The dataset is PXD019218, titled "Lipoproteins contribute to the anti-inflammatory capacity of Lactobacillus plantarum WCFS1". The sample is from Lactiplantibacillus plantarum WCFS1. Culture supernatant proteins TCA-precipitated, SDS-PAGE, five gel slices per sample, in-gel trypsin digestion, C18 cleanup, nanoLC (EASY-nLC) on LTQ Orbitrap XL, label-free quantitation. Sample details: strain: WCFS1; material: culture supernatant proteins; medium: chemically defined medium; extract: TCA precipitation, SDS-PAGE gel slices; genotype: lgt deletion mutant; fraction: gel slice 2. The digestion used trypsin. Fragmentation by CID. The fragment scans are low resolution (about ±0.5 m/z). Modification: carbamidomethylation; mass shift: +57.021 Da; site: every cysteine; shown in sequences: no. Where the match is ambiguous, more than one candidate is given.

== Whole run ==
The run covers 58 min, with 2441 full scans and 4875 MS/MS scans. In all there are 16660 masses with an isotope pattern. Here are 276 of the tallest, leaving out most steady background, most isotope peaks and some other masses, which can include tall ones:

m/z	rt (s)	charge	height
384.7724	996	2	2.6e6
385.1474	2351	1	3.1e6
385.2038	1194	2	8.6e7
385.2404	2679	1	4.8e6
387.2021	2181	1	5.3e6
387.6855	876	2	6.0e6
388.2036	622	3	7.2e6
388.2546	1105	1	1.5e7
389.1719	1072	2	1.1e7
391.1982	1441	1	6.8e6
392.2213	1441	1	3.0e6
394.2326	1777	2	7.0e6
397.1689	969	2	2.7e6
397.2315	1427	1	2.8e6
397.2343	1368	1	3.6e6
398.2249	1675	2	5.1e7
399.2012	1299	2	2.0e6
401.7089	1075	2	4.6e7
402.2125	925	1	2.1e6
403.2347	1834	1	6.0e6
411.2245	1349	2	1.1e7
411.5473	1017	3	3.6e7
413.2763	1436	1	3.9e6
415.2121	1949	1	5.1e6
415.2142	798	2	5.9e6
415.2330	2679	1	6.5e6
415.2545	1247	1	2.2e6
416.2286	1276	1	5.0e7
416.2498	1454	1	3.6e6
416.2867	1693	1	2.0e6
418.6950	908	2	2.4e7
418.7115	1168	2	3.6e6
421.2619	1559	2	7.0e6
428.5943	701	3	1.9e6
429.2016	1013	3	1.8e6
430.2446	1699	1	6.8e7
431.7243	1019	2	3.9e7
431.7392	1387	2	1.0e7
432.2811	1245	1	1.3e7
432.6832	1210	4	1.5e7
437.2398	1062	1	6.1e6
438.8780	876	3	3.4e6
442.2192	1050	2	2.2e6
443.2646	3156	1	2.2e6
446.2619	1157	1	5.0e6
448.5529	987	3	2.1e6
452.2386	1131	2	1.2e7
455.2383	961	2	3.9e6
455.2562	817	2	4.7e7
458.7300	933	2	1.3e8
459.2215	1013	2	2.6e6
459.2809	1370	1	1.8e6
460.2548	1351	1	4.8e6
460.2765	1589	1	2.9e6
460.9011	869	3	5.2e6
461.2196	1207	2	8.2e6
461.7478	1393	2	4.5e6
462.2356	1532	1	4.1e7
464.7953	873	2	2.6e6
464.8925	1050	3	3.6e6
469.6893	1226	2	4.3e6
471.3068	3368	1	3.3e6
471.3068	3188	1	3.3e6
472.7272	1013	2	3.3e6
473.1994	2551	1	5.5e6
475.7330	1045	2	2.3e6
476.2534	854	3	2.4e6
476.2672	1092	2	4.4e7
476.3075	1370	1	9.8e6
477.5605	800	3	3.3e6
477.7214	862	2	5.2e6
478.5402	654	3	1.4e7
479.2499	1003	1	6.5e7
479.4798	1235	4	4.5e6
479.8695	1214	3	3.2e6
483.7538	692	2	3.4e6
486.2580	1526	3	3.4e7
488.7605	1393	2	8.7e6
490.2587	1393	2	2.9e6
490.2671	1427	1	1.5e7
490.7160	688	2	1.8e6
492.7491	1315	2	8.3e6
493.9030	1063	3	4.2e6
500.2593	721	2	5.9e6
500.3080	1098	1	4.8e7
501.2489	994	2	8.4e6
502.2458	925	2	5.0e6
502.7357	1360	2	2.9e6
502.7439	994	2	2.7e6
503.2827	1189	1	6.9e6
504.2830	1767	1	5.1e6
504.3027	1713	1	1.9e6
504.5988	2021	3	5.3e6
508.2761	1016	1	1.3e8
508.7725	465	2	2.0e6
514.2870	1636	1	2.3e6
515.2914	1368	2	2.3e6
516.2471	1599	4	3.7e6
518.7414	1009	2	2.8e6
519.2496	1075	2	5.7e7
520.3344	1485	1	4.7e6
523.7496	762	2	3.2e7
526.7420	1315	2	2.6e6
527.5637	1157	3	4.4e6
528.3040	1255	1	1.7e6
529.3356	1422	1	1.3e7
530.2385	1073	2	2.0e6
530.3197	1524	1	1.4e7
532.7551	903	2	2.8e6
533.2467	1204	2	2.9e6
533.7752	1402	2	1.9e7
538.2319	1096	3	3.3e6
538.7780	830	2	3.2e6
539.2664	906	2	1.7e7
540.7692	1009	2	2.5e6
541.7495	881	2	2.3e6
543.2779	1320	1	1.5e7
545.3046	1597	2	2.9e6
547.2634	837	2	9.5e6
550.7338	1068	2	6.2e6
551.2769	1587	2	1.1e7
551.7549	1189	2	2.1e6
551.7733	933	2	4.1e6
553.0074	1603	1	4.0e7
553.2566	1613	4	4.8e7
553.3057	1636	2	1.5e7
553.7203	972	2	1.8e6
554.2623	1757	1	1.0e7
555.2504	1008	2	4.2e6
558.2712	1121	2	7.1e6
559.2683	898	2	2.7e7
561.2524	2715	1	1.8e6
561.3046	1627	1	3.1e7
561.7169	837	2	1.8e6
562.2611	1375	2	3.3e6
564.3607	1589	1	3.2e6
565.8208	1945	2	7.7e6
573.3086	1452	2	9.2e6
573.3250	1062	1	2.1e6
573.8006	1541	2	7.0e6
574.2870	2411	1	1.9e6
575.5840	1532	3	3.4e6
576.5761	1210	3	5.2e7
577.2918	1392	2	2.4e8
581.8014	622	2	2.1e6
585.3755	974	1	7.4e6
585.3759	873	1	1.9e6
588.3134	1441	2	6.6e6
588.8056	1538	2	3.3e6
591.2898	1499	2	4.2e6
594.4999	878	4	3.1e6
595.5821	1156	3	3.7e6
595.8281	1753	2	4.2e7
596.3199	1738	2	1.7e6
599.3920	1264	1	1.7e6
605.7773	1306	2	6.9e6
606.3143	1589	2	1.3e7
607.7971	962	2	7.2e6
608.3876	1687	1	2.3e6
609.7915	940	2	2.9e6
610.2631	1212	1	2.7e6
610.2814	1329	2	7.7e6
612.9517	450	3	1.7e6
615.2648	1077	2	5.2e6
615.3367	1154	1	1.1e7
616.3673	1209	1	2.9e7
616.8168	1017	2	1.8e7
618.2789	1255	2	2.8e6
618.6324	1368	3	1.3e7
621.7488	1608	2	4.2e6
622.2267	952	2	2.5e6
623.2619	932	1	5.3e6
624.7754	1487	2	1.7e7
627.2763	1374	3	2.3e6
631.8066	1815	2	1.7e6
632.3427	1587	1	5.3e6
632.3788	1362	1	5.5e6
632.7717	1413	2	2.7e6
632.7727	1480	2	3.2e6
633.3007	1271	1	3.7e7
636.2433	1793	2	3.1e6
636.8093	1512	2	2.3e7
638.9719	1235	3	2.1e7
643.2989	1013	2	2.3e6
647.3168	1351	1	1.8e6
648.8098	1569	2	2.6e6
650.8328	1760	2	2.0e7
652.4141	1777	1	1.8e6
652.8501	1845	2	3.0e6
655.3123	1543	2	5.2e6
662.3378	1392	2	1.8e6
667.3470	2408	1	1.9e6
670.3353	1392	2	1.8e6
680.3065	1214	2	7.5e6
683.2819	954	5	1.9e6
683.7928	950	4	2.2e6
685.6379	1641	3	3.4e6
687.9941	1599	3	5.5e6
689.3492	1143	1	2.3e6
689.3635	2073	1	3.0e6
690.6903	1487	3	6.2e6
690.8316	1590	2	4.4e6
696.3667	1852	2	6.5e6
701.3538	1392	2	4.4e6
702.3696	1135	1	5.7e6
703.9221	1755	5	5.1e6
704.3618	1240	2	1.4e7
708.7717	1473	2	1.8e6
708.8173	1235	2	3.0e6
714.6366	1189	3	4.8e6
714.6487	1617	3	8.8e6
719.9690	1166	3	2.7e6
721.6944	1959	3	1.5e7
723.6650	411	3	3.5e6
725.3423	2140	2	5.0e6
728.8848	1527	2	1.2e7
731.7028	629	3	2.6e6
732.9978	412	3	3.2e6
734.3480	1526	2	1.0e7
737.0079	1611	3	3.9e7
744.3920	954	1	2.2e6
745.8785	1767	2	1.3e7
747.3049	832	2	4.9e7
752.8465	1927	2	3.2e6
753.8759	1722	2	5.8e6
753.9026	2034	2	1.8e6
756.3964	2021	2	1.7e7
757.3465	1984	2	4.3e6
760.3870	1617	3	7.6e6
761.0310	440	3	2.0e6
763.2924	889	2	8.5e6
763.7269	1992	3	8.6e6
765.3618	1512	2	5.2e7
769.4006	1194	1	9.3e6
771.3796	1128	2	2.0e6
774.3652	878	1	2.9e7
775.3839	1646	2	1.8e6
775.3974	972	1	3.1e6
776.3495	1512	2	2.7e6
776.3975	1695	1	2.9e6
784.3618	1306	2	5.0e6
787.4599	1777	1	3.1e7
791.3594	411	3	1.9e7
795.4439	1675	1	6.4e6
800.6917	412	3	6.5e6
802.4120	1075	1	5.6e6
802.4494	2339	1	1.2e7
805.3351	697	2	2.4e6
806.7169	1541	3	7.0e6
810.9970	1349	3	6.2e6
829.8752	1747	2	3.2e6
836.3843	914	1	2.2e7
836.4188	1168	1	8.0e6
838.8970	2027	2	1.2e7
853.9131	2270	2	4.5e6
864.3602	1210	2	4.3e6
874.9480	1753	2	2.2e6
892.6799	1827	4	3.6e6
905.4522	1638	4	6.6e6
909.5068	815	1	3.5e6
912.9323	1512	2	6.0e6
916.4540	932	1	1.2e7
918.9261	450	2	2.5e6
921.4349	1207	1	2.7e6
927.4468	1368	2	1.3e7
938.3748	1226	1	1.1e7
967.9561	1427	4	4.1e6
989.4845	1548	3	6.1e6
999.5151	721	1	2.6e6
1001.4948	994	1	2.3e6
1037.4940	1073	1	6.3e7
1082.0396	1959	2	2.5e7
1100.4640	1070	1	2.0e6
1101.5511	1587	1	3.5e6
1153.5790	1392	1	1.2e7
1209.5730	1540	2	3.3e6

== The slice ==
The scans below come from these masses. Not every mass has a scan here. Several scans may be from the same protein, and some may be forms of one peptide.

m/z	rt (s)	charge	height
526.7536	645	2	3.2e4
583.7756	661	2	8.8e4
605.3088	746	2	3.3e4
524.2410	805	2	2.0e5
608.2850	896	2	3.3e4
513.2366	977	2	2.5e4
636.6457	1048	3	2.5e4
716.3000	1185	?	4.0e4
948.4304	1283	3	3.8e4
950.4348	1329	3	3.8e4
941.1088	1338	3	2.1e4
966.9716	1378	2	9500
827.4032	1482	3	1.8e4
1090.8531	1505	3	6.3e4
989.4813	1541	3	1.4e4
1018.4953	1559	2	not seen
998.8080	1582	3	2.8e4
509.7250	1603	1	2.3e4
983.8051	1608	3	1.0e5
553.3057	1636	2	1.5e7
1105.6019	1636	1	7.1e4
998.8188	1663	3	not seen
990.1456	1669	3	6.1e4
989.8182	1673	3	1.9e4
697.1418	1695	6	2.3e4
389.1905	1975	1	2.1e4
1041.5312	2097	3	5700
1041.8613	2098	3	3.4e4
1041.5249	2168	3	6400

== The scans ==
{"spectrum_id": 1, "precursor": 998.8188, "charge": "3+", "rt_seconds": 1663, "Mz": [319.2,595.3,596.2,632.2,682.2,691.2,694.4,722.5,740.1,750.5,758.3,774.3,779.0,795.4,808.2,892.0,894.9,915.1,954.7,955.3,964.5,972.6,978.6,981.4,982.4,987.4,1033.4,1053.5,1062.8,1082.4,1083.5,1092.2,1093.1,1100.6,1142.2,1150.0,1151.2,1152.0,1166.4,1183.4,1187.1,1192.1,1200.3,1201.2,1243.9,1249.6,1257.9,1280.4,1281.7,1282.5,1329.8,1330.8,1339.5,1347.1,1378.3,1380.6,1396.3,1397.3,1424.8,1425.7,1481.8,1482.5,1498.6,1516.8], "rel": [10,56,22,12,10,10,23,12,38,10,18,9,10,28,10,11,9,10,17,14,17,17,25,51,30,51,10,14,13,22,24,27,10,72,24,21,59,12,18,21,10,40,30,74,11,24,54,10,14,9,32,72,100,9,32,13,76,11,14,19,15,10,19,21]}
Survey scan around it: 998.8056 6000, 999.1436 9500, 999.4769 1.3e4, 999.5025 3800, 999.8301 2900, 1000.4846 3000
Ion assignments: 595.3 [y5], 596.2 [y5 M+1], 691.2 [b14(2+)], 694.4 [y6], 758.3 [y14(2+)], 795.4 [y7], 808.2 [y15(2+)], 915.1 [b18(2+)], 964.5 [y9-NH3], 981.4 [y9], 982.4 [y9 M+1], 987.4 [y19(2+)], 1100.6 [b22(2+)], 1142.2 [b23-H2O(2+)], 1151.2 [b23(2+)], 1257.9 [b25(2+)], 1281.7 [b13], 1282.5 [b13 M+1], 1339.5 [b26(2+)], 1380.6 [b14], 1396.3 [b27(2+)], 1424.8 [b28(2+)]
Top hit: TTTIHNAPDATSAVVGT(+27.99)YNAGETVNYNGK
Chance of being right: 85%
From: Cell wall hydrolase/muramidase (acm2, F9URD9)

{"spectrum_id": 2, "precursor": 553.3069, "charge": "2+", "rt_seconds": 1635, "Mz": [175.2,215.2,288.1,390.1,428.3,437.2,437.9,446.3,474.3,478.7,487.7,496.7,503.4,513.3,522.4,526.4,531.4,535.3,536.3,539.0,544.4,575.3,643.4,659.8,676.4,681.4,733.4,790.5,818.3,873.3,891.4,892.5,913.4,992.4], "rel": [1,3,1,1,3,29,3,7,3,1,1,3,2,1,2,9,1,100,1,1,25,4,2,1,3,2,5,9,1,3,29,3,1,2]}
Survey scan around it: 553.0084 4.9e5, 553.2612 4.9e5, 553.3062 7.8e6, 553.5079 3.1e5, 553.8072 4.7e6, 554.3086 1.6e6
Ion assignments: 175.2 [y1], 215.2 [b2], 437.2 [y8-H2O(2+)], 446.3 [y8(2+)], 474.3 [y3], 496.7 [y9(2+)], 513.3 [b6-H2O], 544.4 [parent-H2O(2+)], 575.3 [y4], 676.4 [y5], 733.4 [y6], 790.5 [y7], 891.4 [y8], 892.5 [y8 M+1]
Top hit: ITTGGTTWLR
Chance of being right: 99%
From: Cell wall hydrolase/muramidase (acm2, F9URD9)

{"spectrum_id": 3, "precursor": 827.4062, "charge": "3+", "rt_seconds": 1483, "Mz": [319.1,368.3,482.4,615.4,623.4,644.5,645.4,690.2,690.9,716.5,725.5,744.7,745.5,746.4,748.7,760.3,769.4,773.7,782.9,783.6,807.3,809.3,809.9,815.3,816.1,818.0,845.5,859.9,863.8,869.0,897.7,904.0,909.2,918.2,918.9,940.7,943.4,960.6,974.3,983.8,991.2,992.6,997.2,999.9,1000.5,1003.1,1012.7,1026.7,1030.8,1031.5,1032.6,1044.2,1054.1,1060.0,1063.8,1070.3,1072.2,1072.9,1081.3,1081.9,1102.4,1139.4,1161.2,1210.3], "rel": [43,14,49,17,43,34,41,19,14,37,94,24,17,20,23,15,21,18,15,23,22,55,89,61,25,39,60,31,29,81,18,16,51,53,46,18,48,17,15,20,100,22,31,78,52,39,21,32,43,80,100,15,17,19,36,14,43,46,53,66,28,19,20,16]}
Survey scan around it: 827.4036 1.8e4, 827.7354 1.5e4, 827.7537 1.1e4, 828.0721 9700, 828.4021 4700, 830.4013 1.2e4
Ion assignments: 319.1 [y3], 482.4 [y4], 645.4 [y5], 690.2 [b14(2+) or y12(2+)], 725.5 [b15(2+)], 769.4 [y14(2+)], 845.5 [y7], 974.3 [y8], 999.9 [b20(2+)], 1031.5 [y9], 1081.9 [b21(2+)], 1102.4 [y10], 1139.4 [b22(2+)]
Top hit: SAASKTAQVVGTYNAGETVYYN(+0.98)GK
Chance of being right: 90%
From: Cell wall hydrolase/muramidase (acm2, F9URD9)

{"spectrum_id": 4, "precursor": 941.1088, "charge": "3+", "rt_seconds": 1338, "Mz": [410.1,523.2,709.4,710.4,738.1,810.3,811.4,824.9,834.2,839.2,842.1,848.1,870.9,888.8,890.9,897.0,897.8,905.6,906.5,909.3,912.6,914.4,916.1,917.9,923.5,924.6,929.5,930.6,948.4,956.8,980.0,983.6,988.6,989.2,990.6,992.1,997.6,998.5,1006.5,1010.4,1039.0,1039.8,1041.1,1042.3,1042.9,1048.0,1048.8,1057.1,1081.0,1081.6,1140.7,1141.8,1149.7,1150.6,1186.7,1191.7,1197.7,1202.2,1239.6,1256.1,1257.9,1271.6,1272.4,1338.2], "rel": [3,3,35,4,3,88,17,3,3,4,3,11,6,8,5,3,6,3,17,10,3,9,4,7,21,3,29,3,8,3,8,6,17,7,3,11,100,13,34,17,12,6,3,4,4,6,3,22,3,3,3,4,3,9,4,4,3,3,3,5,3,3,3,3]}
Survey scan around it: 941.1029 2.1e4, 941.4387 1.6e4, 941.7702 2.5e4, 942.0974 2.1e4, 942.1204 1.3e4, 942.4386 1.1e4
Ion assignments: 410.1 [b3], 709.4 [y7], 710.4 [y7 M+1], 738.1 [b6], 810.3 [y8], 811.4 [y8 M+1], 839.2 [b7], 870.9 [b15(2+)], 890.9 [y17(2+)], 906.5 [b16(2+)], 909.3 [y9], 992.1 [y19(2+)], 997.6 [b18-H2O(2+)], 1006.5 [b18(2+)], 1010.4 [y10], 1057.1 [b19(2+)], 1081.6 [y11], 1338.2 [b25(2+)]
Top hit: YVM(+15.99)ISQTTTNDNNNQATVTPASGSYK
Chance of being right: 90%
From: Cell wall hydrolase/muramidase (acm2, F9URD9)

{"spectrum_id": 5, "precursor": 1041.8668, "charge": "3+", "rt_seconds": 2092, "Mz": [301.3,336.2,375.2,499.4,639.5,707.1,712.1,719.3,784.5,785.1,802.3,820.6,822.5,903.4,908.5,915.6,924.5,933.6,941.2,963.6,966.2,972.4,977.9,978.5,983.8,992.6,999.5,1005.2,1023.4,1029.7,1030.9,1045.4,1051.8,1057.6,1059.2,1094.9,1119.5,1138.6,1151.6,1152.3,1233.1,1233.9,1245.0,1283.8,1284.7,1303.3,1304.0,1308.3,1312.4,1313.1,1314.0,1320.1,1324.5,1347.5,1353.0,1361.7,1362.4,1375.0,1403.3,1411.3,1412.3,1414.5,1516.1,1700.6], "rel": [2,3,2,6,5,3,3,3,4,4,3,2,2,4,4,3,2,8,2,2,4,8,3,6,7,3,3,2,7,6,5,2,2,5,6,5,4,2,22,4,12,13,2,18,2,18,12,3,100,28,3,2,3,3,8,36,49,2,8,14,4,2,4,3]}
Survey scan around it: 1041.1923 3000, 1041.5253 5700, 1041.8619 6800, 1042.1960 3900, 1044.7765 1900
Ion assignments: 301.3 [b3], 499.4 [b5], 784.5 [y14(2+)], 802.3 [b8-H2O], 820.6 [b8], 915.6 [y16(2+)], 966.2 [y17(2+)], 992.6 [y9], 1045.4 [b11-NH3], 1059.2 [y19(2+)], 1094.9 [y20(2+)], 1151.6 [y21(2+)], 1233.1 [y22(2+)], 1233.9 [y11], 1283.8 [y23(2+)], 1303.3 [y24-H2O(2+)], 1304.0 [y24-NH3(2+)], 1312.4 [y24(2+)], 1361.7 [y25(2+)], 1411.3 [y26(2+)]
Top hit: TAQVVGTYNAGETVYYNGKITTGGTTWLR picked at isotope +2
Chance of being right: 99%
From: Cell wall hydrolase/muramidase (acm2, F9URD9)

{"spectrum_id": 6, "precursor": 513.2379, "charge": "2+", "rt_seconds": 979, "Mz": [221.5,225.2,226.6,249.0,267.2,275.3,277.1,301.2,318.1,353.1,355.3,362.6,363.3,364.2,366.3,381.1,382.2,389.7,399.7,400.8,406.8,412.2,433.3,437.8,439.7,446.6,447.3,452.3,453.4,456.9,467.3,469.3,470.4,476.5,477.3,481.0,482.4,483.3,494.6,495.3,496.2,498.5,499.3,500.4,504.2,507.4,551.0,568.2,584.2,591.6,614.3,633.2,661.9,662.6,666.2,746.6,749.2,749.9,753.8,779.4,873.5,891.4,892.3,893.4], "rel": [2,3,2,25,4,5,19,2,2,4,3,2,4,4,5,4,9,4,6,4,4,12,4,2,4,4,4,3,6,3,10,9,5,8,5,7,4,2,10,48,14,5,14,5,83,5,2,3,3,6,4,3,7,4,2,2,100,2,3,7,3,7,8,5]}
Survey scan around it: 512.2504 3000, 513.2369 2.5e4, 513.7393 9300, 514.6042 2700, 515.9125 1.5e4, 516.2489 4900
Ion assignments: 249.0 [a2], 277.1 [b2], 364.2 [b3], 412.2 [y4], 504.2 [parent-H2O(2+)], 614.3 [b5], 749.2 [y7]
Top hit: YLSYSGAQH
Chance of being right: 95%
From: Cell wall hydrolase/muramidase (acm2, F9URD9)

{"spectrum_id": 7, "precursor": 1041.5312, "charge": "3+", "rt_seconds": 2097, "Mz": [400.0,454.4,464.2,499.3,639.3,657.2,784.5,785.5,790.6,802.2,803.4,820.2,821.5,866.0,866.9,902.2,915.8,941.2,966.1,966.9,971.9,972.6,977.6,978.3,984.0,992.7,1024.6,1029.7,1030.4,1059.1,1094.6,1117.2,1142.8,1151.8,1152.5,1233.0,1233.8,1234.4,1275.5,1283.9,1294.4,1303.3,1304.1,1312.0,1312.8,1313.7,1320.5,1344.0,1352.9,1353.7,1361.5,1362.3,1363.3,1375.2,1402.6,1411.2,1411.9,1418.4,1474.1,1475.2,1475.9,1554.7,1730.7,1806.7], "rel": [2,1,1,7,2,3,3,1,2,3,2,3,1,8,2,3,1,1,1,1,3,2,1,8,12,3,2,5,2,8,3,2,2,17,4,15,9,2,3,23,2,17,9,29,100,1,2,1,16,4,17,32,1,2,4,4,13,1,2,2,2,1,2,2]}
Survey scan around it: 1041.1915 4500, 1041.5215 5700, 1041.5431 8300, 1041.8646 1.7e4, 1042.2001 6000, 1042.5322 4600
Ion assignments: 400.0 [b4], 499.3 [b5], 657.2 [b7], 784.5 [y14(2+)], 866.0 [y15(2+)], 984.0 [y27(3+)], 992.7 [y9], 1059.1 [y19(2+)], 1094.6 [y20(2+)], 1151.8 [y21(2+)], 1233.0 [y22(2+)], 1275.5 [b13-NH3], 1283.9 [y23(2+)], 1303.3 [y24-H2O(2+)], 1312.0 [y24(2+)], 1352.9 [y25-H2O(2+)], 1361.5 [y25(2+)], 1411.2 [y26(2+)], 1474.1 [b28(2+)], 1554.7 [b15]
Top hit: TAQVVGTYNAGETVYYNGKITTGGTTWLR picked at isotope +1
Chance of being right: 90%
From: Cell wall hydrolase/muramidase (acm2, F9URD9)

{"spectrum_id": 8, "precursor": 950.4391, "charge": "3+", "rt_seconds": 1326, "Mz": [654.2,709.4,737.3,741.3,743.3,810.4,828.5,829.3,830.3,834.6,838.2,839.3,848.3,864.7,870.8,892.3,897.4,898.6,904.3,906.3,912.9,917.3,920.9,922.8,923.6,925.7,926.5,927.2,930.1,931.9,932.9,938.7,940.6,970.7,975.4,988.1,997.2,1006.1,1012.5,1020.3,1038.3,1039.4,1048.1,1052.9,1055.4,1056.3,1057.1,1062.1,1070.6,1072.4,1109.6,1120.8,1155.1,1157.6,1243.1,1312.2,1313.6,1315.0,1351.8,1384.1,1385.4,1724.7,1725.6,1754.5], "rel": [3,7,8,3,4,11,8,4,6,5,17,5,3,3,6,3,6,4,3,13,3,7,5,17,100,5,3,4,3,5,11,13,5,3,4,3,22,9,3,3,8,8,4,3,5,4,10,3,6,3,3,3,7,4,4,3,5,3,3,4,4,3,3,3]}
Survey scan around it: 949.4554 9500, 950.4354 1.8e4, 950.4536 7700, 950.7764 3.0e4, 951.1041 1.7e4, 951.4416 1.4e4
Ion assignments: 737.3 [y7], 838.2 [y8], 870.8 [b15(2+)], 906.3 [b16(2+)], 1006.1 [y19(2+)], 1020.3 [y10-H2O], 1038.3 [y10], 1057.1 [b19(2+)], 1109.6 [y11]
Top hit: YVM(+15.99)ISQTTTNDNNNQATVTPAS(+27.99)GSYK
Chance of being right: 15%
Could also be: YVM(+15.99)ISQTTTNDNNNQATVTPASGS(+27.99)YK, 15%; YVM(+15.99)ISQTTTNDNNNQAT(+27.99)VTPASGSYK, 5%
Same sequence; the site is what is uncertain.
From: Cell wall hydrolase/muramidase (acm2, F9URD9), if the peptide is right

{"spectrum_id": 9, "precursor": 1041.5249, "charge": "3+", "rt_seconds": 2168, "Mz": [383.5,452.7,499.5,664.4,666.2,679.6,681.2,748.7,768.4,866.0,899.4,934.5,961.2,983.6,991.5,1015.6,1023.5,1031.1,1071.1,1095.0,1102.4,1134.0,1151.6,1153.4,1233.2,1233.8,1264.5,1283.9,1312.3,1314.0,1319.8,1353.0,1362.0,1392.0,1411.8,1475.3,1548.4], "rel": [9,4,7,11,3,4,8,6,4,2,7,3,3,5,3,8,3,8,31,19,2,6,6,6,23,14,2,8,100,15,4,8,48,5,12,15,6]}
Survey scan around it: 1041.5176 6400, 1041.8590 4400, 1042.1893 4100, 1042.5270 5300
Ion assignments: 383.5 [b4-NH3], 499.5 [b5], 934.5 [b9], 1031.1 [y18(2+)], 1095.0 [y20(2+)], 1233.8 [y11 or y22(2+)], 1312.3 [y24(2+)], 1362.0 [y25(2+)], 1392.0 [b14], 1411.8 [y26(2+)]
Top hit: TAQVVGTYNAGETVYYN(+0.98)GKITTGGTTWLR
Chance of being right: 30%
Could also be: TAQVVGTYNAGETVYYNGKITTGGTTWLR picked at isotope +1, 30%
The 1 Da shift has two readings: isotope or deamidation.
From: Cell wall hydrolase/muramidase (acm2, F9URD9), if the peptide is right

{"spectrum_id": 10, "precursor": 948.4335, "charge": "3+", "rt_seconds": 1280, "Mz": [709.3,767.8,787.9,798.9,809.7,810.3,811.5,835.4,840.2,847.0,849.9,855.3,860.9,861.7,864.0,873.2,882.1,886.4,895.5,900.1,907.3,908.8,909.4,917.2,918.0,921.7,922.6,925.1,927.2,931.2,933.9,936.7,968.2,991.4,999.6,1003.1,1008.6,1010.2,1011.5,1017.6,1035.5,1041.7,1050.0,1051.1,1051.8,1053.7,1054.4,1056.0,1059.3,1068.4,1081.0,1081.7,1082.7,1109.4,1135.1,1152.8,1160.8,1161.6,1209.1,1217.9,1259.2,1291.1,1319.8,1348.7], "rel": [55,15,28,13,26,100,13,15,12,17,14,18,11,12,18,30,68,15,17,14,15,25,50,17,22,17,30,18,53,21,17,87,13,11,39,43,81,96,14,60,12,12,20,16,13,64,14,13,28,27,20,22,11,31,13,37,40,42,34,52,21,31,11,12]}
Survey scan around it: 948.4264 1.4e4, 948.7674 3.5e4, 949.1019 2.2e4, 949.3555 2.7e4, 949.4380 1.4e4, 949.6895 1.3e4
Ion assignments: 709.3 [y7], 810.3 [y8], 811.5 [y8 M+1], 882.1 [b15(2+)], 909.4 [y9], 968.2 [b17(2+)], 1003.1 [y19(2+)], 1008.6 [b18-H2O(2+)], 1010.2 [y10], 1017.6 [b18(2+)], 1053.7 [y20(2+)], 1160.8 [y22(2+)], 1217.9 [y23(2+)], 1291.1 [y24(2+)]
Top hit: YVM(+15.99)ISQTTTNDNNNQATVTPASGSYK and a sodium ion in place of a proton (+21.982 Da), position not fixed by the fragments
Chance of being right: 40%
From: Cell wall hydrolase/muramidase (acm2, F9URD9), if the peptide is right

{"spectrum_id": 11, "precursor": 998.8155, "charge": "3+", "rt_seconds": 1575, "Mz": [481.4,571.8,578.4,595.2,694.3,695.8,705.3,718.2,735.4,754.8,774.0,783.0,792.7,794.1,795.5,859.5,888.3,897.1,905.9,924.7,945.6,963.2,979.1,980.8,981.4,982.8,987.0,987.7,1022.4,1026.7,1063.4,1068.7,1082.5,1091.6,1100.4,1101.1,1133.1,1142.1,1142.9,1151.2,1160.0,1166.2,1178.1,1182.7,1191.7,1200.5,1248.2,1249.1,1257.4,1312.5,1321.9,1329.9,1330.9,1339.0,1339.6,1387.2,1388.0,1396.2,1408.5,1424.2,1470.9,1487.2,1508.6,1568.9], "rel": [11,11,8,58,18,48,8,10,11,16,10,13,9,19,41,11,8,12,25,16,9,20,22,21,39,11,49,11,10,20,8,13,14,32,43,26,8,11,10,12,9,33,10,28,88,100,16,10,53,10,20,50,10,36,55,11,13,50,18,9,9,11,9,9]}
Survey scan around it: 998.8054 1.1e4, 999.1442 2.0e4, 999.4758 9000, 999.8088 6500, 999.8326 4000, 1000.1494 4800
Same precursor as scan 1. A modification may sit on another residue here, which would move the fragments between the two sites. Recurring here: that scan's b23(2+), b25(2+), b27(2+), y5, y6, y7, y9 and y19(2+).
Ion assignments: 481.4 [y4], 595.2 [y5], 694.3 [y6], 695.8 [b14-H2O(2+)], 705.3 [b14(2+)], 735.4 [y14-H2O(2+)], 754.8 [b15(2+)], 774.0 [b16-H2O(2+)], 783.0 [b16(2+)], 794.1 [y15(2+)], 795.5 [y7], 905.9 [b18-H2O(2+)], 981.4 [y9], 987.0 [y19(2+)], 1022.4 [b10 or y20(2+)], 1091.6 [b22-H2O(2+)], 1100.4 [b22(2+)], 1142.1 [b23-H2O(2+)], 1151.2 [b23(2+)], 1191.7 [b24-H2O(2+)], 1200.5 [b24(2+)], 1257.4 [b25(2+)], 1312.5 [y12-NH3], 1339.0 [b26(2+)], 1387.2 [b27-H2O(2+)], 1396.2 [b27(2+)], 1408.5 [b14]
Top hit: TTTIHNAPDATS(+27.99)AVVGTYNAGETVNYNGK
Chance of being right: 60%
Could also be: TTTIHNAPDAT(+27.99)SAVVGTYNAGETVNYNGK, 10%; T(+27.99)TTIHNAPDATSAVVGTYNAGETVNYNGK, 5%; TT(+27.99)TIHNAPDATSAVVGTYNAGETVNYNGK, 5%
Same sequence; the site is what is uncertain.
From: Cell wall hydrolase/muramidase (acm2, F9URD9)

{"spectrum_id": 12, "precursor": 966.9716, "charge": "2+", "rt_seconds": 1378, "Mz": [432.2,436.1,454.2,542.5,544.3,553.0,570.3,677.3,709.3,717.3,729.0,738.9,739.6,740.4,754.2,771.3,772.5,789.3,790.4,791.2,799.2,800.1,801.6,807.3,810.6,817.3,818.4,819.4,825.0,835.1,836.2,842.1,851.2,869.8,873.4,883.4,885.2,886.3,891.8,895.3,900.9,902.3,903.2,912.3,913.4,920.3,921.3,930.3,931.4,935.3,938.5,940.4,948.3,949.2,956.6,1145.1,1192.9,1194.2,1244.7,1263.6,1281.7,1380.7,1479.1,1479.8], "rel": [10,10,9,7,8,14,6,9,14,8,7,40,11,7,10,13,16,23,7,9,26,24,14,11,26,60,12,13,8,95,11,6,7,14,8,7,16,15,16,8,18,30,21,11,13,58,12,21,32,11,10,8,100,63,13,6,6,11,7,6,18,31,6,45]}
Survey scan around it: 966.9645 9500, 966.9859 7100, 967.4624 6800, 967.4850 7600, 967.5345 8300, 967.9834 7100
Ion assignments: 454.2 [y4], 739.6 [b7], 810.6 [y8], 819.4 [b8-NH3], 1263.6 [b13-H2O], 1281.7 [b13], 1380.7 [b14], 1479.8 [b15]
Top hit: TTTIHNAPDATSAVVGTYN
Chance of being right: 85%
From: Cell wall hydrolase/muramidase (acm2, F9URD9)

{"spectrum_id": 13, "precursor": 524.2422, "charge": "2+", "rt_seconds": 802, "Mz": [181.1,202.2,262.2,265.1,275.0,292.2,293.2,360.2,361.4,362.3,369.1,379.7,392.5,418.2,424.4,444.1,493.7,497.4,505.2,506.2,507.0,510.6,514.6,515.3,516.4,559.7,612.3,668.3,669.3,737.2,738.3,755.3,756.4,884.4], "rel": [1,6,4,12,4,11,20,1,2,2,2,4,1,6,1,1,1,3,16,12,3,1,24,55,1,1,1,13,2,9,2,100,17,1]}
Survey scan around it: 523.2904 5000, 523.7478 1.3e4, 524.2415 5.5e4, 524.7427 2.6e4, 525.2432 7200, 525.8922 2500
Ion assignments: 262.2 [y2], 265.1 [a2], 275.0 [b2-H2O], 293.2 [b2], 418.2 [y4], 505.2 [y5], 515.3 [parent-H2O(2+)], 668.3 [y6], 737.2 [y7-H2O], 755.3 [y7], 756.4 [y7 M+1]
Top hit: YQ(+0.98)SYSGVSR
Chance of being right: 98%
From: Cell wall hydrolase/muramidase (acm2, F9URD9)

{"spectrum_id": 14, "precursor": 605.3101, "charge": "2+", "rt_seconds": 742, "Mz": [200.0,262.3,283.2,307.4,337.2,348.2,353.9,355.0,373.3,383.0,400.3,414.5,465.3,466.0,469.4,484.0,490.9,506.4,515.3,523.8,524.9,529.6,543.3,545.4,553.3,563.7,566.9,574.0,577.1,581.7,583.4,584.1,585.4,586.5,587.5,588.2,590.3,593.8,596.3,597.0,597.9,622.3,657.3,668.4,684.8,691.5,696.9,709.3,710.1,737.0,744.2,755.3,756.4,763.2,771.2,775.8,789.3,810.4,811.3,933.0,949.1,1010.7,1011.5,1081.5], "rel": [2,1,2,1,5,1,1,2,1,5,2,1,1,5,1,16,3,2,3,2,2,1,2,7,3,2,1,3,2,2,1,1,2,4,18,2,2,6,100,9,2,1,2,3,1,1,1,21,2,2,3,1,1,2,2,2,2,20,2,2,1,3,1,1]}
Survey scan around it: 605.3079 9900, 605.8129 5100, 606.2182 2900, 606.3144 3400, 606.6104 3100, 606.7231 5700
Compared with scan 4, the neutral mass is about 1611.70 Da lighter. Recurring here: that scan's y7, y8 and y10.
Ion assignments: 283.2 [b3-H2O], 400.3 [b4], 484.0 [b5-NH3], 596.3 [parent-H2O(2+)], 709.3 [y7], 710.1 [y7 M+1], 810.4 [y8], 811.3 [y8 M+1], 1010.7 [y10]
Top hit: QATVTPASGSYK
Chance of being right: 98%
From: Cell wall hydrolase/muramidase (acm2, F9URD9)

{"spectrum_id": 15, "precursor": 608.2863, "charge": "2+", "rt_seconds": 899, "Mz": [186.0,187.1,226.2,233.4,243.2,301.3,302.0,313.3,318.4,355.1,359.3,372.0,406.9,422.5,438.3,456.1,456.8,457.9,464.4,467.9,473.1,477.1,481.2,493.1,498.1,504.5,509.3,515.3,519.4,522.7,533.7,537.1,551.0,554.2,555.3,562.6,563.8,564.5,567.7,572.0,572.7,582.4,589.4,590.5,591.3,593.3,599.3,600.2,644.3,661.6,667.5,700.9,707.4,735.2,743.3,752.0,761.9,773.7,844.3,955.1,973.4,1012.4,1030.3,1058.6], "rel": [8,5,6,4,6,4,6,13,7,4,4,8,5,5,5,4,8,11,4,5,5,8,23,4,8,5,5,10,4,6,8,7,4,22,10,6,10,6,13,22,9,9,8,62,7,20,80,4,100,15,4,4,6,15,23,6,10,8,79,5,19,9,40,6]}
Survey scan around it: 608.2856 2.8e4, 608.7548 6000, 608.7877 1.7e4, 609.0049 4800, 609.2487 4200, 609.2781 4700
Ion assignments: 186.0 [b2], 355.1 [b4-NH3], 456.1 [b5-NH3], 473.1 [b5], 481.2 [y4], 554.2 [b6-H2O], 555.3 [b6-H2O M+1], 599.3 [parent-H2O(2+)], 644.3 [y5], 735.2 [b7], 743.3 [y6], 844.3 [y7], 973.4 [y8], 1012.4 [b9], 1030.3 [y9]
Top hit: NAGETVYYNGK
Chance of being right: 99%
From: Cell wall hydrolase/muramidase (acm2, F9URD9)

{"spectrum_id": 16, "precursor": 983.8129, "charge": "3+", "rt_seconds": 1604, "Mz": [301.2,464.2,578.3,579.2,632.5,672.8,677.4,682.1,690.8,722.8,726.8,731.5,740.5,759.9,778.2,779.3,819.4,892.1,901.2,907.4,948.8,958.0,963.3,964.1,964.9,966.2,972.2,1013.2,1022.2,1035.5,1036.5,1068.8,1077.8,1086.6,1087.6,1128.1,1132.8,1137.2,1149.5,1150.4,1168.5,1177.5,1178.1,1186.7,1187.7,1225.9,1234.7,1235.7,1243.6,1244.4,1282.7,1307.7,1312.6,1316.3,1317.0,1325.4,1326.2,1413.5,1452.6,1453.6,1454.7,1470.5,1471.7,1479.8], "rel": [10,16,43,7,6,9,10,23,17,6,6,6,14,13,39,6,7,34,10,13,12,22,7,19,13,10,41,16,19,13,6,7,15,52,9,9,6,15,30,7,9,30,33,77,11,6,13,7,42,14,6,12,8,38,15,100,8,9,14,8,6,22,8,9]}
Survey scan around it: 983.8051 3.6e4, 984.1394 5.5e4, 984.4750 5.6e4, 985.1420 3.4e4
Ion assignments: 301.2 [y3], 464.2 [y4], 578.3 [y5], 579.2 [y5 M+1], 677.4 [y6], 690.8 [b14(2+)], 726.8 [y14-H2O(2+)], 731.5 [b15-H2O(2+)], 740.5 [b15(2+)], 759.9 [b16-H2O(2+)], 778.2 [y7], 779.3 [y7 M+1], 892.1 [b18-H2O(2+)], 901.2 [b18(2+)], 907.4 [y8], 948.8 [b19-H2O(2+)], 958.0 [b19(2+)], 964.1 [y9 or y19(2+)], 1022.2 [b21(2+) or b10], 1035.5 [y10], 1036.5 [y10 M+1], 1086.6 [b22(2+)], 1128.1 [b23-H2O(2+)], 1137.2 [b23(2+)], 1149.5 [y11], 1150.4 [y11 M+1], 1177.5 [b24-H2O(2+)], 1186.7 [b24(2+)], 1234.7 [b25-H2O(2+)], 1243.6 [b25(2+)], 1312.6 [y12], 1316.3 [b26-H2O(2+)], 1325.4 [b26(2+)], 1413.5 [y13], 1452.6 [y14-H2O], 1453.6 [y14-H2O M+1], 1470.5 [y14], 1471.7 [y14 M+1], 1479.8 [b15]
Top hit: TTTIHNAPDATSAVVGTYNAGETVNYN(-17.03)GK
Chance of being right: 70%
From: Cell wall hydrolase/muramidase (acm2, F9URD9), if the peptide is right

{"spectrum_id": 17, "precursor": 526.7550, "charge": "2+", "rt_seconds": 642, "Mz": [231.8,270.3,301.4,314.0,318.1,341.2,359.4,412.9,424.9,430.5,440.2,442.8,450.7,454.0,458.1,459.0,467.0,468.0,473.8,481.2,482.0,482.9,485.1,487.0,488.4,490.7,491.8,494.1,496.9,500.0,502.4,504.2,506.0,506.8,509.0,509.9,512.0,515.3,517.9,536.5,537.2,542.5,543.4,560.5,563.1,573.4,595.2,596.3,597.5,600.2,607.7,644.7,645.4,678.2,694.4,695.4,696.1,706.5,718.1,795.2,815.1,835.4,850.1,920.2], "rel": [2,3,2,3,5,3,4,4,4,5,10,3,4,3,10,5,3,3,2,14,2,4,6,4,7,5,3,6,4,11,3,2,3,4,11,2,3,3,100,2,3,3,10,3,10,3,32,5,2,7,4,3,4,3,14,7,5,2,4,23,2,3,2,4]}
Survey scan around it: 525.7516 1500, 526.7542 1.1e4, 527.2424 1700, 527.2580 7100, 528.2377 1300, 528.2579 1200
Compared with scan 1, this peptide measures about 1941.94 Da lighter. Recurring here: scan 1's y5, y6 and y7.
Ion assignments: 318.1 [y3], 341.2 [b4-H2O], 440.2 [b5-H2O], 458.1 [b5], 481.2 [y4], 482.0 [y4 M+1], 517.9 [parent-H2O(2+)], 595.2 [y5], 596.3 [y5 M+1], 694.4 [y6], 695.4 [y6 M+1], 718.1 [b7-NH3], 795.2 [y7]
Top hit: AGETVNYNGK
Chance of being right: 99%
From: Cell wall hydrolase/muramidase (acm2, F9URD9)

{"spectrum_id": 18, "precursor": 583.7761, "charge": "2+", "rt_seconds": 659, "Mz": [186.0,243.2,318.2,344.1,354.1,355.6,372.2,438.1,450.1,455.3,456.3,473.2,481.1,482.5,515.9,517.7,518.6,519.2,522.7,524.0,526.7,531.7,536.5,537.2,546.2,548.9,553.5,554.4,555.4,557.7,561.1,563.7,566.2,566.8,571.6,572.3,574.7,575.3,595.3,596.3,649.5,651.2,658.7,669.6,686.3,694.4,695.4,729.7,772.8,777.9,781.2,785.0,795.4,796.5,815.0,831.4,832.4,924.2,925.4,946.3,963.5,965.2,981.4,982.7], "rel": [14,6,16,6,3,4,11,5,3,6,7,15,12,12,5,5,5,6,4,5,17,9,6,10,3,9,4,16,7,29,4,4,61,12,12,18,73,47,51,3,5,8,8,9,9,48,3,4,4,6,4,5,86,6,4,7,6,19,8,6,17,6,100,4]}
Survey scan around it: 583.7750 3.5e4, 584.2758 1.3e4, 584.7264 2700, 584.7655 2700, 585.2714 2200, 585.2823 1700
Against scan 17, this peptide measures about 114.04 Da heavier. Shared peaks include scan 17's y3, y4, y5, y6 and y7. Moved by the same mass: scan 17's b5 to 572.3 (b6 here).
Ion assignments: 186.0 [b2], 243.2 [b3], 318.2 [y3], 344.1 [a4], 354.1 [b4-H2O], 372.2 [b4], 455.3 [b5-H2O], 456.3 [b5-NH3], 473.2 [b5], 481.1 [y4], 526.7 [y10(2+)], 554.4 [b6-H2O], 555.4 [b6-H2O M+1], 572.3 [b6], 574.7 [parent-H2O(2+)], 595.3 [y5], 596.3 [y5 M+1], 686.3 [b7], 694.4 [y6], 695.4 [y6 M+1], 795.4 [y7], 796.5 [y7 M+1], 831.4 [b8-H2O], 924.2 [y8], 925.4 [y8 M+1], 963.5 [b9], 981.4 [y9]
Top hit: NAGETVNYNGK
Chance of being right: 99%
From: Cell wall hydrolase/muramidase (acm2, F9URD9)

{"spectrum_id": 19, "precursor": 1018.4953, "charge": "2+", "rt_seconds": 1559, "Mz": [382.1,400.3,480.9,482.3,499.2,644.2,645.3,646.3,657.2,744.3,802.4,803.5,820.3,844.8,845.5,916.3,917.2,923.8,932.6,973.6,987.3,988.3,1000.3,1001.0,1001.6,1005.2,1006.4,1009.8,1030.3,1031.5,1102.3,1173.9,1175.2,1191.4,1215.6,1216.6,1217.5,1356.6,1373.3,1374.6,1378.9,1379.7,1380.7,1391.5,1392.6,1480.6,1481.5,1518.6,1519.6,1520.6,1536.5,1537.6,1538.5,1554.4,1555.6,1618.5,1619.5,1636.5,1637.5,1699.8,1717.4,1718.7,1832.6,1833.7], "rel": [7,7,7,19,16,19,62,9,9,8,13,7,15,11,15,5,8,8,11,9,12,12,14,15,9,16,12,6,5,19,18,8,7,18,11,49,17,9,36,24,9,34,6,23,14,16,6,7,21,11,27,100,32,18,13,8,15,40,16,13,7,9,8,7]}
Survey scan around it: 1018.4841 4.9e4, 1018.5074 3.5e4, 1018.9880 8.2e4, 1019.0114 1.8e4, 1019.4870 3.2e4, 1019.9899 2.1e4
Against scan 3, the neutral mass is about 444.22 Da lighter. The peaks in common include that scan's y5, y7, y9 and y10.
Ion assignments: 382.1 [b4-H2O], 400.3 [b4], 482.3 [y4 or b5-NH3], 499.2 [b5], 645.3 [y5], 646.3 [y5 M+1], 657.2 [b7], 744.3 [y6], 802.4 [b8-H2O], 820.3 [b8], 845.5 [y7], 916.3 [b9-H2O], 932.6 [y17(2+)], 987.3 [b10-H2O], 1005.2 [b10], 1006.4 [b10 M+1], 1031.5 [y9], 1102.3 [y10], 1191.4 [b12], 1216.6 [y11], 1217.5 [y11 M+1], 1374.6 [b14-NH3], 1379.7 [y12], 1380.7 [y12 M+1], 1391.5 [b14], 1392.6 [b14 M+1], 1480.6 [y13], 1481.5 [y13 M+1], 1519.6 [y14-H2O], 1520.6 [y14-H2O M+1], 1537.6 [y14], 1538.5 [y14 M+1], 1618.5 [y15-H2O], 1636.5 [y15], 1637.5 [y15 M+1], 1699.8 [b16-H2O], 1718.7 [y16-NH3], 1832.6 [b17], 1833.7 [b17 M+1]
Top hit: TAQVVGTYNAGETVYYN(+0.98)GK
Chance of being right: 95%
From: Cell wall hydrolase/muramidase (acm2, F9URD9)

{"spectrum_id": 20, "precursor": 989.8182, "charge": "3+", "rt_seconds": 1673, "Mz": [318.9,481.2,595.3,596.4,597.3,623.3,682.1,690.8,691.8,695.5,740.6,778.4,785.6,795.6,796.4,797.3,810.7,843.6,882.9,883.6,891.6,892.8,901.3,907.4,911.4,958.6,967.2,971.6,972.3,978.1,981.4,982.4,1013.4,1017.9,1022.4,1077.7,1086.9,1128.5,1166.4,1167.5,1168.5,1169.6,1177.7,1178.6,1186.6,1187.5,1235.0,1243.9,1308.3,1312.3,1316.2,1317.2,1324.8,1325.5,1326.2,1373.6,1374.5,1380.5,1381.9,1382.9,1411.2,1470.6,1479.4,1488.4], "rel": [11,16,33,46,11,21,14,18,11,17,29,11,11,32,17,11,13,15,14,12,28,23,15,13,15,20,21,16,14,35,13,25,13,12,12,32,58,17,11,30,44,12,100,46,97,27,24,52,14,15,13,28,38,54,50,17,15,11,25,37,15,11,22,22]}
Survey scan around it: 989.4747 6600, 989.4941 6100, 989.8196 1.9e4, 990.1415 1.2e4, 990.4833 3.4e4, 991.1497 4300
Ion assignments: 318.9 [y3], 596.4 [y5], 597.3 [y5 M+1], 690.8 [b14(2+)], 695.5 [y6], 740.6 [b15(2+)], 778.4 [y7-H2O], 901.3 [b18(2+)], 907.4 [y8-H2O], 982.4 [y9], 1022.4 [b10], 1077.7 [b22-H2O(2+)], 1086.9 [b22(2+)], 1167.5 [y11], 1177.7 [b24-H2O(2+)], 1186.6 [b24(2+)], 1243.9 [b25(2+)], 1316.2 [b26-H2O(2+)], 1325.5 [b26(2+)], 1373.6 [b27-H2O(2+)], 1380.5 [b14], 1382.9 [b27(2+) or y27(2+)], 1411.2 [b28(2+)]
Top hit: TTTIHNAPDATSAVVGTYNAGETVNYN(+0.98)GK
Chance of being right: 30%
Could also be: TTTIHNAPDATSAVVGTYN(+0.98)AGETVNYNGK, 20%; TTTIHNAPDATSAVVGTYNAGETVN(+0.98)YNGK, 20%
Same sequence; the site is what is uncertain.
From: Cell wall hydrolase/muramidase (acm2, F9URD9), if the peptide is right

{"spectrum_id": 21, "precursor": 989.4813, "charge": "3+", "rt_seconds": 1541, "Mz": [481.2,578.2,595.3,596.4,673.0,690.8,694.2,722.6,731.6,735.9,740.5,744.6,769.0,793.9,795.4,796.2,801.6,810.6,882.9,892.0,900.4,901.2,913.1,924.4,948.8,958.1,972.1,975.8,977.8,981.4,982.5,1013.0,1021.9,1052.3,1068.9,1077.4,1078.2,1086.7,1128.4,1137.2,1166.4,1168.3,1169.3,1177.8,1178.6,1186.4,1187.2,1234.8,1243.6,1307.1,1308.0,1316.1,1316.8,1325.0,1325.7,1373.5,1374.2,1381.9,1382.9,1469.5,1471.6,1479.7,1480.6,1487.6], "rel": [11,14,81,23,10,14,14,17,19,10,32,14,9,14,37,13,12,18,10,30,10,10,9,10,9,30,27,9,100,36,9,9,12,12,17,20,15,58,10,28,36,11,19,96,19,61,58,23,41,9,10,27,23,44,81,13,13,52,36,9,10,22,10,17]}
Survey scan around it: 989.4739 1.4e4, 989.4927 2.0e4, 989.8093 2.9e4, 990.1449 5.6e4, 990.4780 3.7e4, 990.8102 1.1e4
Compared with scan 1, the neutral mass is about 28.01 Da lighter. The peaks in common include scan 1's b14(2+), y5, y6, y7 and y9. Shifted by that mass, divided by the ion's charge: that scan's b18(2+) to 901.2, b22(2+) to 1086.7, b23(2+) to 1137.2, b25(2+) to 1243.6, b27(2+) to 1381.9.
Ion assignments: 481.2 [y4], 578.2 [y5-NH3], 595.3 [y5], 596.4 [y5 M+1], 690.8 [b14(2+)], 694.2 [y6], 731.6 [b15-H2O(2+)], 740.5 [b15(2+)], 744.6 [y14(2+)], 769.0 [b16(2+)], 793.9 [y15(2+)], 795.4 [y7], 796.2 [y7 M+1], 810.6 [b17-H2O(2+)], 892.0 [b18-H2O(2+)], 901.2 [b18(2+)], 924.4 [y8], 958.1 [b19(2+)], 981.4 [y9], 982.5 [y9 M+1], 1013.0 [b21-H2O(2+)], 1021.9 [b21(2+)], 1052.3 [y10], 1086.7 [b22(2+)], 1137.2 [b23(2+)], 1166.4 [y11], 1177.8 [b24-H2O(2+)], 1186.4 [b24(2+)], 1243.6 [b25(2+)], 1316.1 [b26-H2O(2+)], 1325.0 [b26(2+)], 1381.9 [b27(2+)], 1479.7 [b15], 1480.6 [b15 M+1], 1487.6 [y14]
Top hit: TTTIHNAPDATSAVVGTYNAGETVNYNGK
Chance of being right: 99%
From: Cell wall hydrolase/muramidase (acm2, F9URD9)

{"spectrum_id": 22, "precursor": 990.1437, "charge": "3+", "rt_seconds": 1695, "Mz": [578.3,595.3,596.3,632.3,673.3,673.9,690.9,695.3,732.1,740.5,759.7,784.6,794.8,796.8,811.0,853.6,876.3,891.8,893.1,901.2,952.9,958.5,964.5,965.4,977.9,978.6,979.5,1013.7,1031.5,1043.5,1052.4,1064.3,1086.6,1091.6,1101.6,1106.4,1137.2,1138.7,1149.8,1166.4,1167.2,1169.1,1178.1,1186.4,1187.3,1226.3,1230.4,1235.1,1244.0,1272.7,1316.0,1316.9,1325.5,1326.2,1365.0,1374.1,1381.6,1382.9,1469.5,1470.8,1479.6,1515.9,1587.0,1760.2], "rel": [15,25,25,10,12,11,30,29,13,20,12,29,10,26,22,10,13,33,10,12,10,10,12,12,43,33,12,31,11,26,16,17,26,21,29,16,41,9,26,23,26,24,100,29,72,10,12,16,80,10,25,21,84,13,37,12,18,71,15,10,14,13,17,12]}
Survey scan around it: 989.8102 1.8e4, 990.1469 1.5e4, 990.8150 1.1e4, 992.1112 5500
Ion assignments: 578.3 [y5-NH3], 595.3 [y5], 732.1 [b15-H2O(2+)], 740.5 [b7], 811.0 [b17-H2O(2+)], 958.5 [b19(2+)], 1013.7 [b21-H2O(2+)], 1052.4 [y10], 1166.4 [y11], 1178.1 [b24-H2O(2+)], 1187.3 [b24(2+)], 1235.1 [b25-H2O(2+)], 1244.0 [b25(2+)], 1325.5 [b26(2+)], 1381.6 [b14], 1382.9 [b27(2+)]
Top hit: TTTIHN(+0.98)APDATSAVVGTYNAGETVNYNGK picked at isotope +1
Chance of being right: 35%
Could also be: TTTIHN(+0.98)APDATSAVVGTYNAGETVNYN(+0.98)GK, 30%; TTTIHNAPDATSAVVGTYNAGETVN(+0.98)YNGK picked at isotope +1, 15%; TTTIHNAPDATSAVVGTYN(+0.98)AGETVNYN(+0.98)GK, 10%
From: Cell wall hydrolase/muramidase (acm2, F9URD9)

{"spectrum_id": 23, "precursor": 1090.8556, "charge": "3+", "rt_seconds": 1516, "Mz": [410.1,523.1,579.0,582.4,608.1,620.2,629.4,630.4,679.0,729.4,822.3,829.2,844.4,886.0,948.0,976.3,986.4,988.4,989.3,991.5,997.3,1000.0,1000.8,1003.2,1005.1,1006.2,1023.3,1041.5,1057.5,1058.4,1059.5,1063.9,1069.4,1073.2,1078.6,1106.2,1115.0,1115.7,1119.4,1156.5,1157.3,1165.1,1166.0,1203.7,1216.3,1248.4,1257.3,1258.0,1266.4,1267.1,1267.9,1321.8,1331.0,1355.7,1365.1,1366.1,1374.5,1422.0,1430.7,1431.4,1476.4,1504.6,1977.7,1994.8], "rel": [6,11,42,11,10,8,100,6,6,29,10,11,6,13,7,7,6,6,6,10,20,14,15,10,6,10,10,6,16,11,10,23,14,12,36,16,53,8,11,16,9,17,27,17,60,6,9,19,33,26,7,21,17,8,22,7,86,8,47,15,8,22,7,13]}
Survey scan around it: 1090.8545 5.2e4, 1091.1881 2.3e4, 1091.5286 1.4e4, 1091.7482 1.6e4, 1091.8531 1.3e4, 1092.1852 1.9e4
Ion assignments: 410.1 [b3], 523.1 [b4], 579.0 [y11(2+)], 629.4 [y18(3+) or y12(2+)], 679.0 [y13(2+)], 729.4 [y14(2+)], 822.3 [b7-NH3], 829.2 [y16(2+)], 844.4 [y7], 988.4 [y9], 991.5 [y19-H2O(2+)], 1000.8 [y19(2+)], 1003.2 [y28(3+)], 1057.5 [b19(2+)], 1106.2 [b20(2+) or y21-H2O(2+)], 1115.0 [y21(2+)], 1156.5 [y11], 1157.3 [y11 M+1], 1166.0 [y22(2+)], 1216.3 [y23(2+)], 1266.4 [y24(2+)], 1321.8 [y25-H2O(2+)], 1331.0 [y25(2+)], 1374.5 [y26(2+)], 1430.7 [y27(2+)], 1476.4 [b27(2+)], 1504.6 [y28(2+)], 1994.8 [b18-H2O]
Top hit: YVM(+15.99)ISQTTTNDNNNQ(+0.98)ATVTPASGSYKFTAK picked at isotope +1
Chance of being right: 30%
Could also be: YVM(+15.99)ISQ(+0.98)TTTN(+0.98)DNNNQATVTPASGSYKFTAK, 15%; YVM(+15.99)ISQ(+0.98)TTTNDNNNQATVTPASGSYKFTAK picked at isotope +1, 10%; YVM(+15.99)ISQTTTNDN(+0.98)N(+0.98)NQATVTPASGSYKFTAK, 5%
From: Cell wall hydrolase/muramidase (acm2, F9URD9), if the peptide is right

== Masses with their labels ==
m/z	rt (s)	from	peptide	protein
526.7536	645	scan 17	AGETVNYNGK	acm2
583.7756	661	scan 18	NAGETVNYNGK	acm2
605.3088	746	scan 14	QATVTPASGSYK	acm2
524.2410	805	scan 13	YQ(+0.98)SYSGVSR	acm2
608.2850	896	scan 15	NAGETVYYNGK	acm2
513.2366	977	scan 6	YLSYSGAQH	acm2
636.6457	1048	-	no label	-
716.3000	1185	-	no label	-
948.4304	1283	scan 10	YVM(+15.99)ISQTTTNDNNNQATVTPASGSYK with a sodium ion in place of a proton (+21.982 Da); the site is not settled (only a guess)	acm2, if the peptide is right
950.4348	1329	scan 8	YVM(+15.99)ISQTTTNDNNNQATVTPAS(+27.99)GSYK (only a guess)	acm2, if the peptide is right
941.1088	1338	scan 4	YVM(+15.99)ISQTTTNDNNNQATVTPASGSYK	acm2
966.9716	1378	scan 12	TTTIHNAPDATSAVVGTYN	acm2
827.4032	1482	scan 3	SAASKTAQVVGTYNAGETVYYN(+0.98)GK	acm2
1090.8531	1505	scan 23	YVM(+15.99)ISQTTTNDNNNQ(+0.98)ATVTPASGSYKFTAK picked at isotope +1 (only a guess)	acm2, if the peptide is right
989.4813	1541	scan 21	TTTIHNAPDATSAVVGTYNAGETVNYNGK	acm2
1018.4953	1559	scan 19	TAQVVGTYNAGETVYYN(+0.98)GK	acm2
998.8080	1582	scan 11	TTTIHNAPDATS(+27.99)AVVGTYNAGETVNYNGK (site uncertain)	acm2
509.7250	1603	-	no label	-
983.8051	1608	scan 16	TTTIHNAPDATSAVVGTYNAGETVNYN(-17.03)GK (uncertain)	acm2, if the peptide is right
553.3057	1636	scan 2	ITTGGTTWLR	acm2
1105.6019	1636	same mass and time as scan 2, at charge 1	ITTGGTTWLR	acm2
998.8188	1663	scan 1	TTTIHNAPDATSAVVGT(+27.99)YNAGETVNYNGK	acm2
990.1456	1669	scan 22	TTTIHN(+0.98)APDATSAVVGTYNAGETVNYNGK picked at isotope +1 (modification uncertain)	acm2
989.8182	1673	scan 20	TTTIHNAPDATSAVVGTYNAGETVNYN(+0.98)GK (only a guess)	acm2, if the peptide is right
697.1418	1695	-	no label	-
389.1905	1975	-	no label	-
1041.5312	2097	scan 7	TAQVVGTYNAGETVYYNGKITTGGTTWLR picked at isotope +1	acm2
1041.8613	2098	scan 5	TAQVVGTYNAGETVYYNGKITTGGTTWLR picked at isotope +2	acm2
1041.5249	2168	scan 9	TAQVVGTYNAGETVYYN(+0.98)GKITTGGTTWLR (only a guess)	acm2, if the peptide is right

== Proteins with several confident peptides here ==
- Scans 1, 2, 3, 4, 5, 6, 7, 11, 12, 13, 14, 15, 17, 18, 19, 21 and 22: 13 peptides of Cell wall hydrolase/muramidase (acm2, F9URD9). These scans cover residues 424-452, 463-497 and 506-548 of its 785 residues. Scans 8, 9, 10, 16, 20 and 23 may belong here too.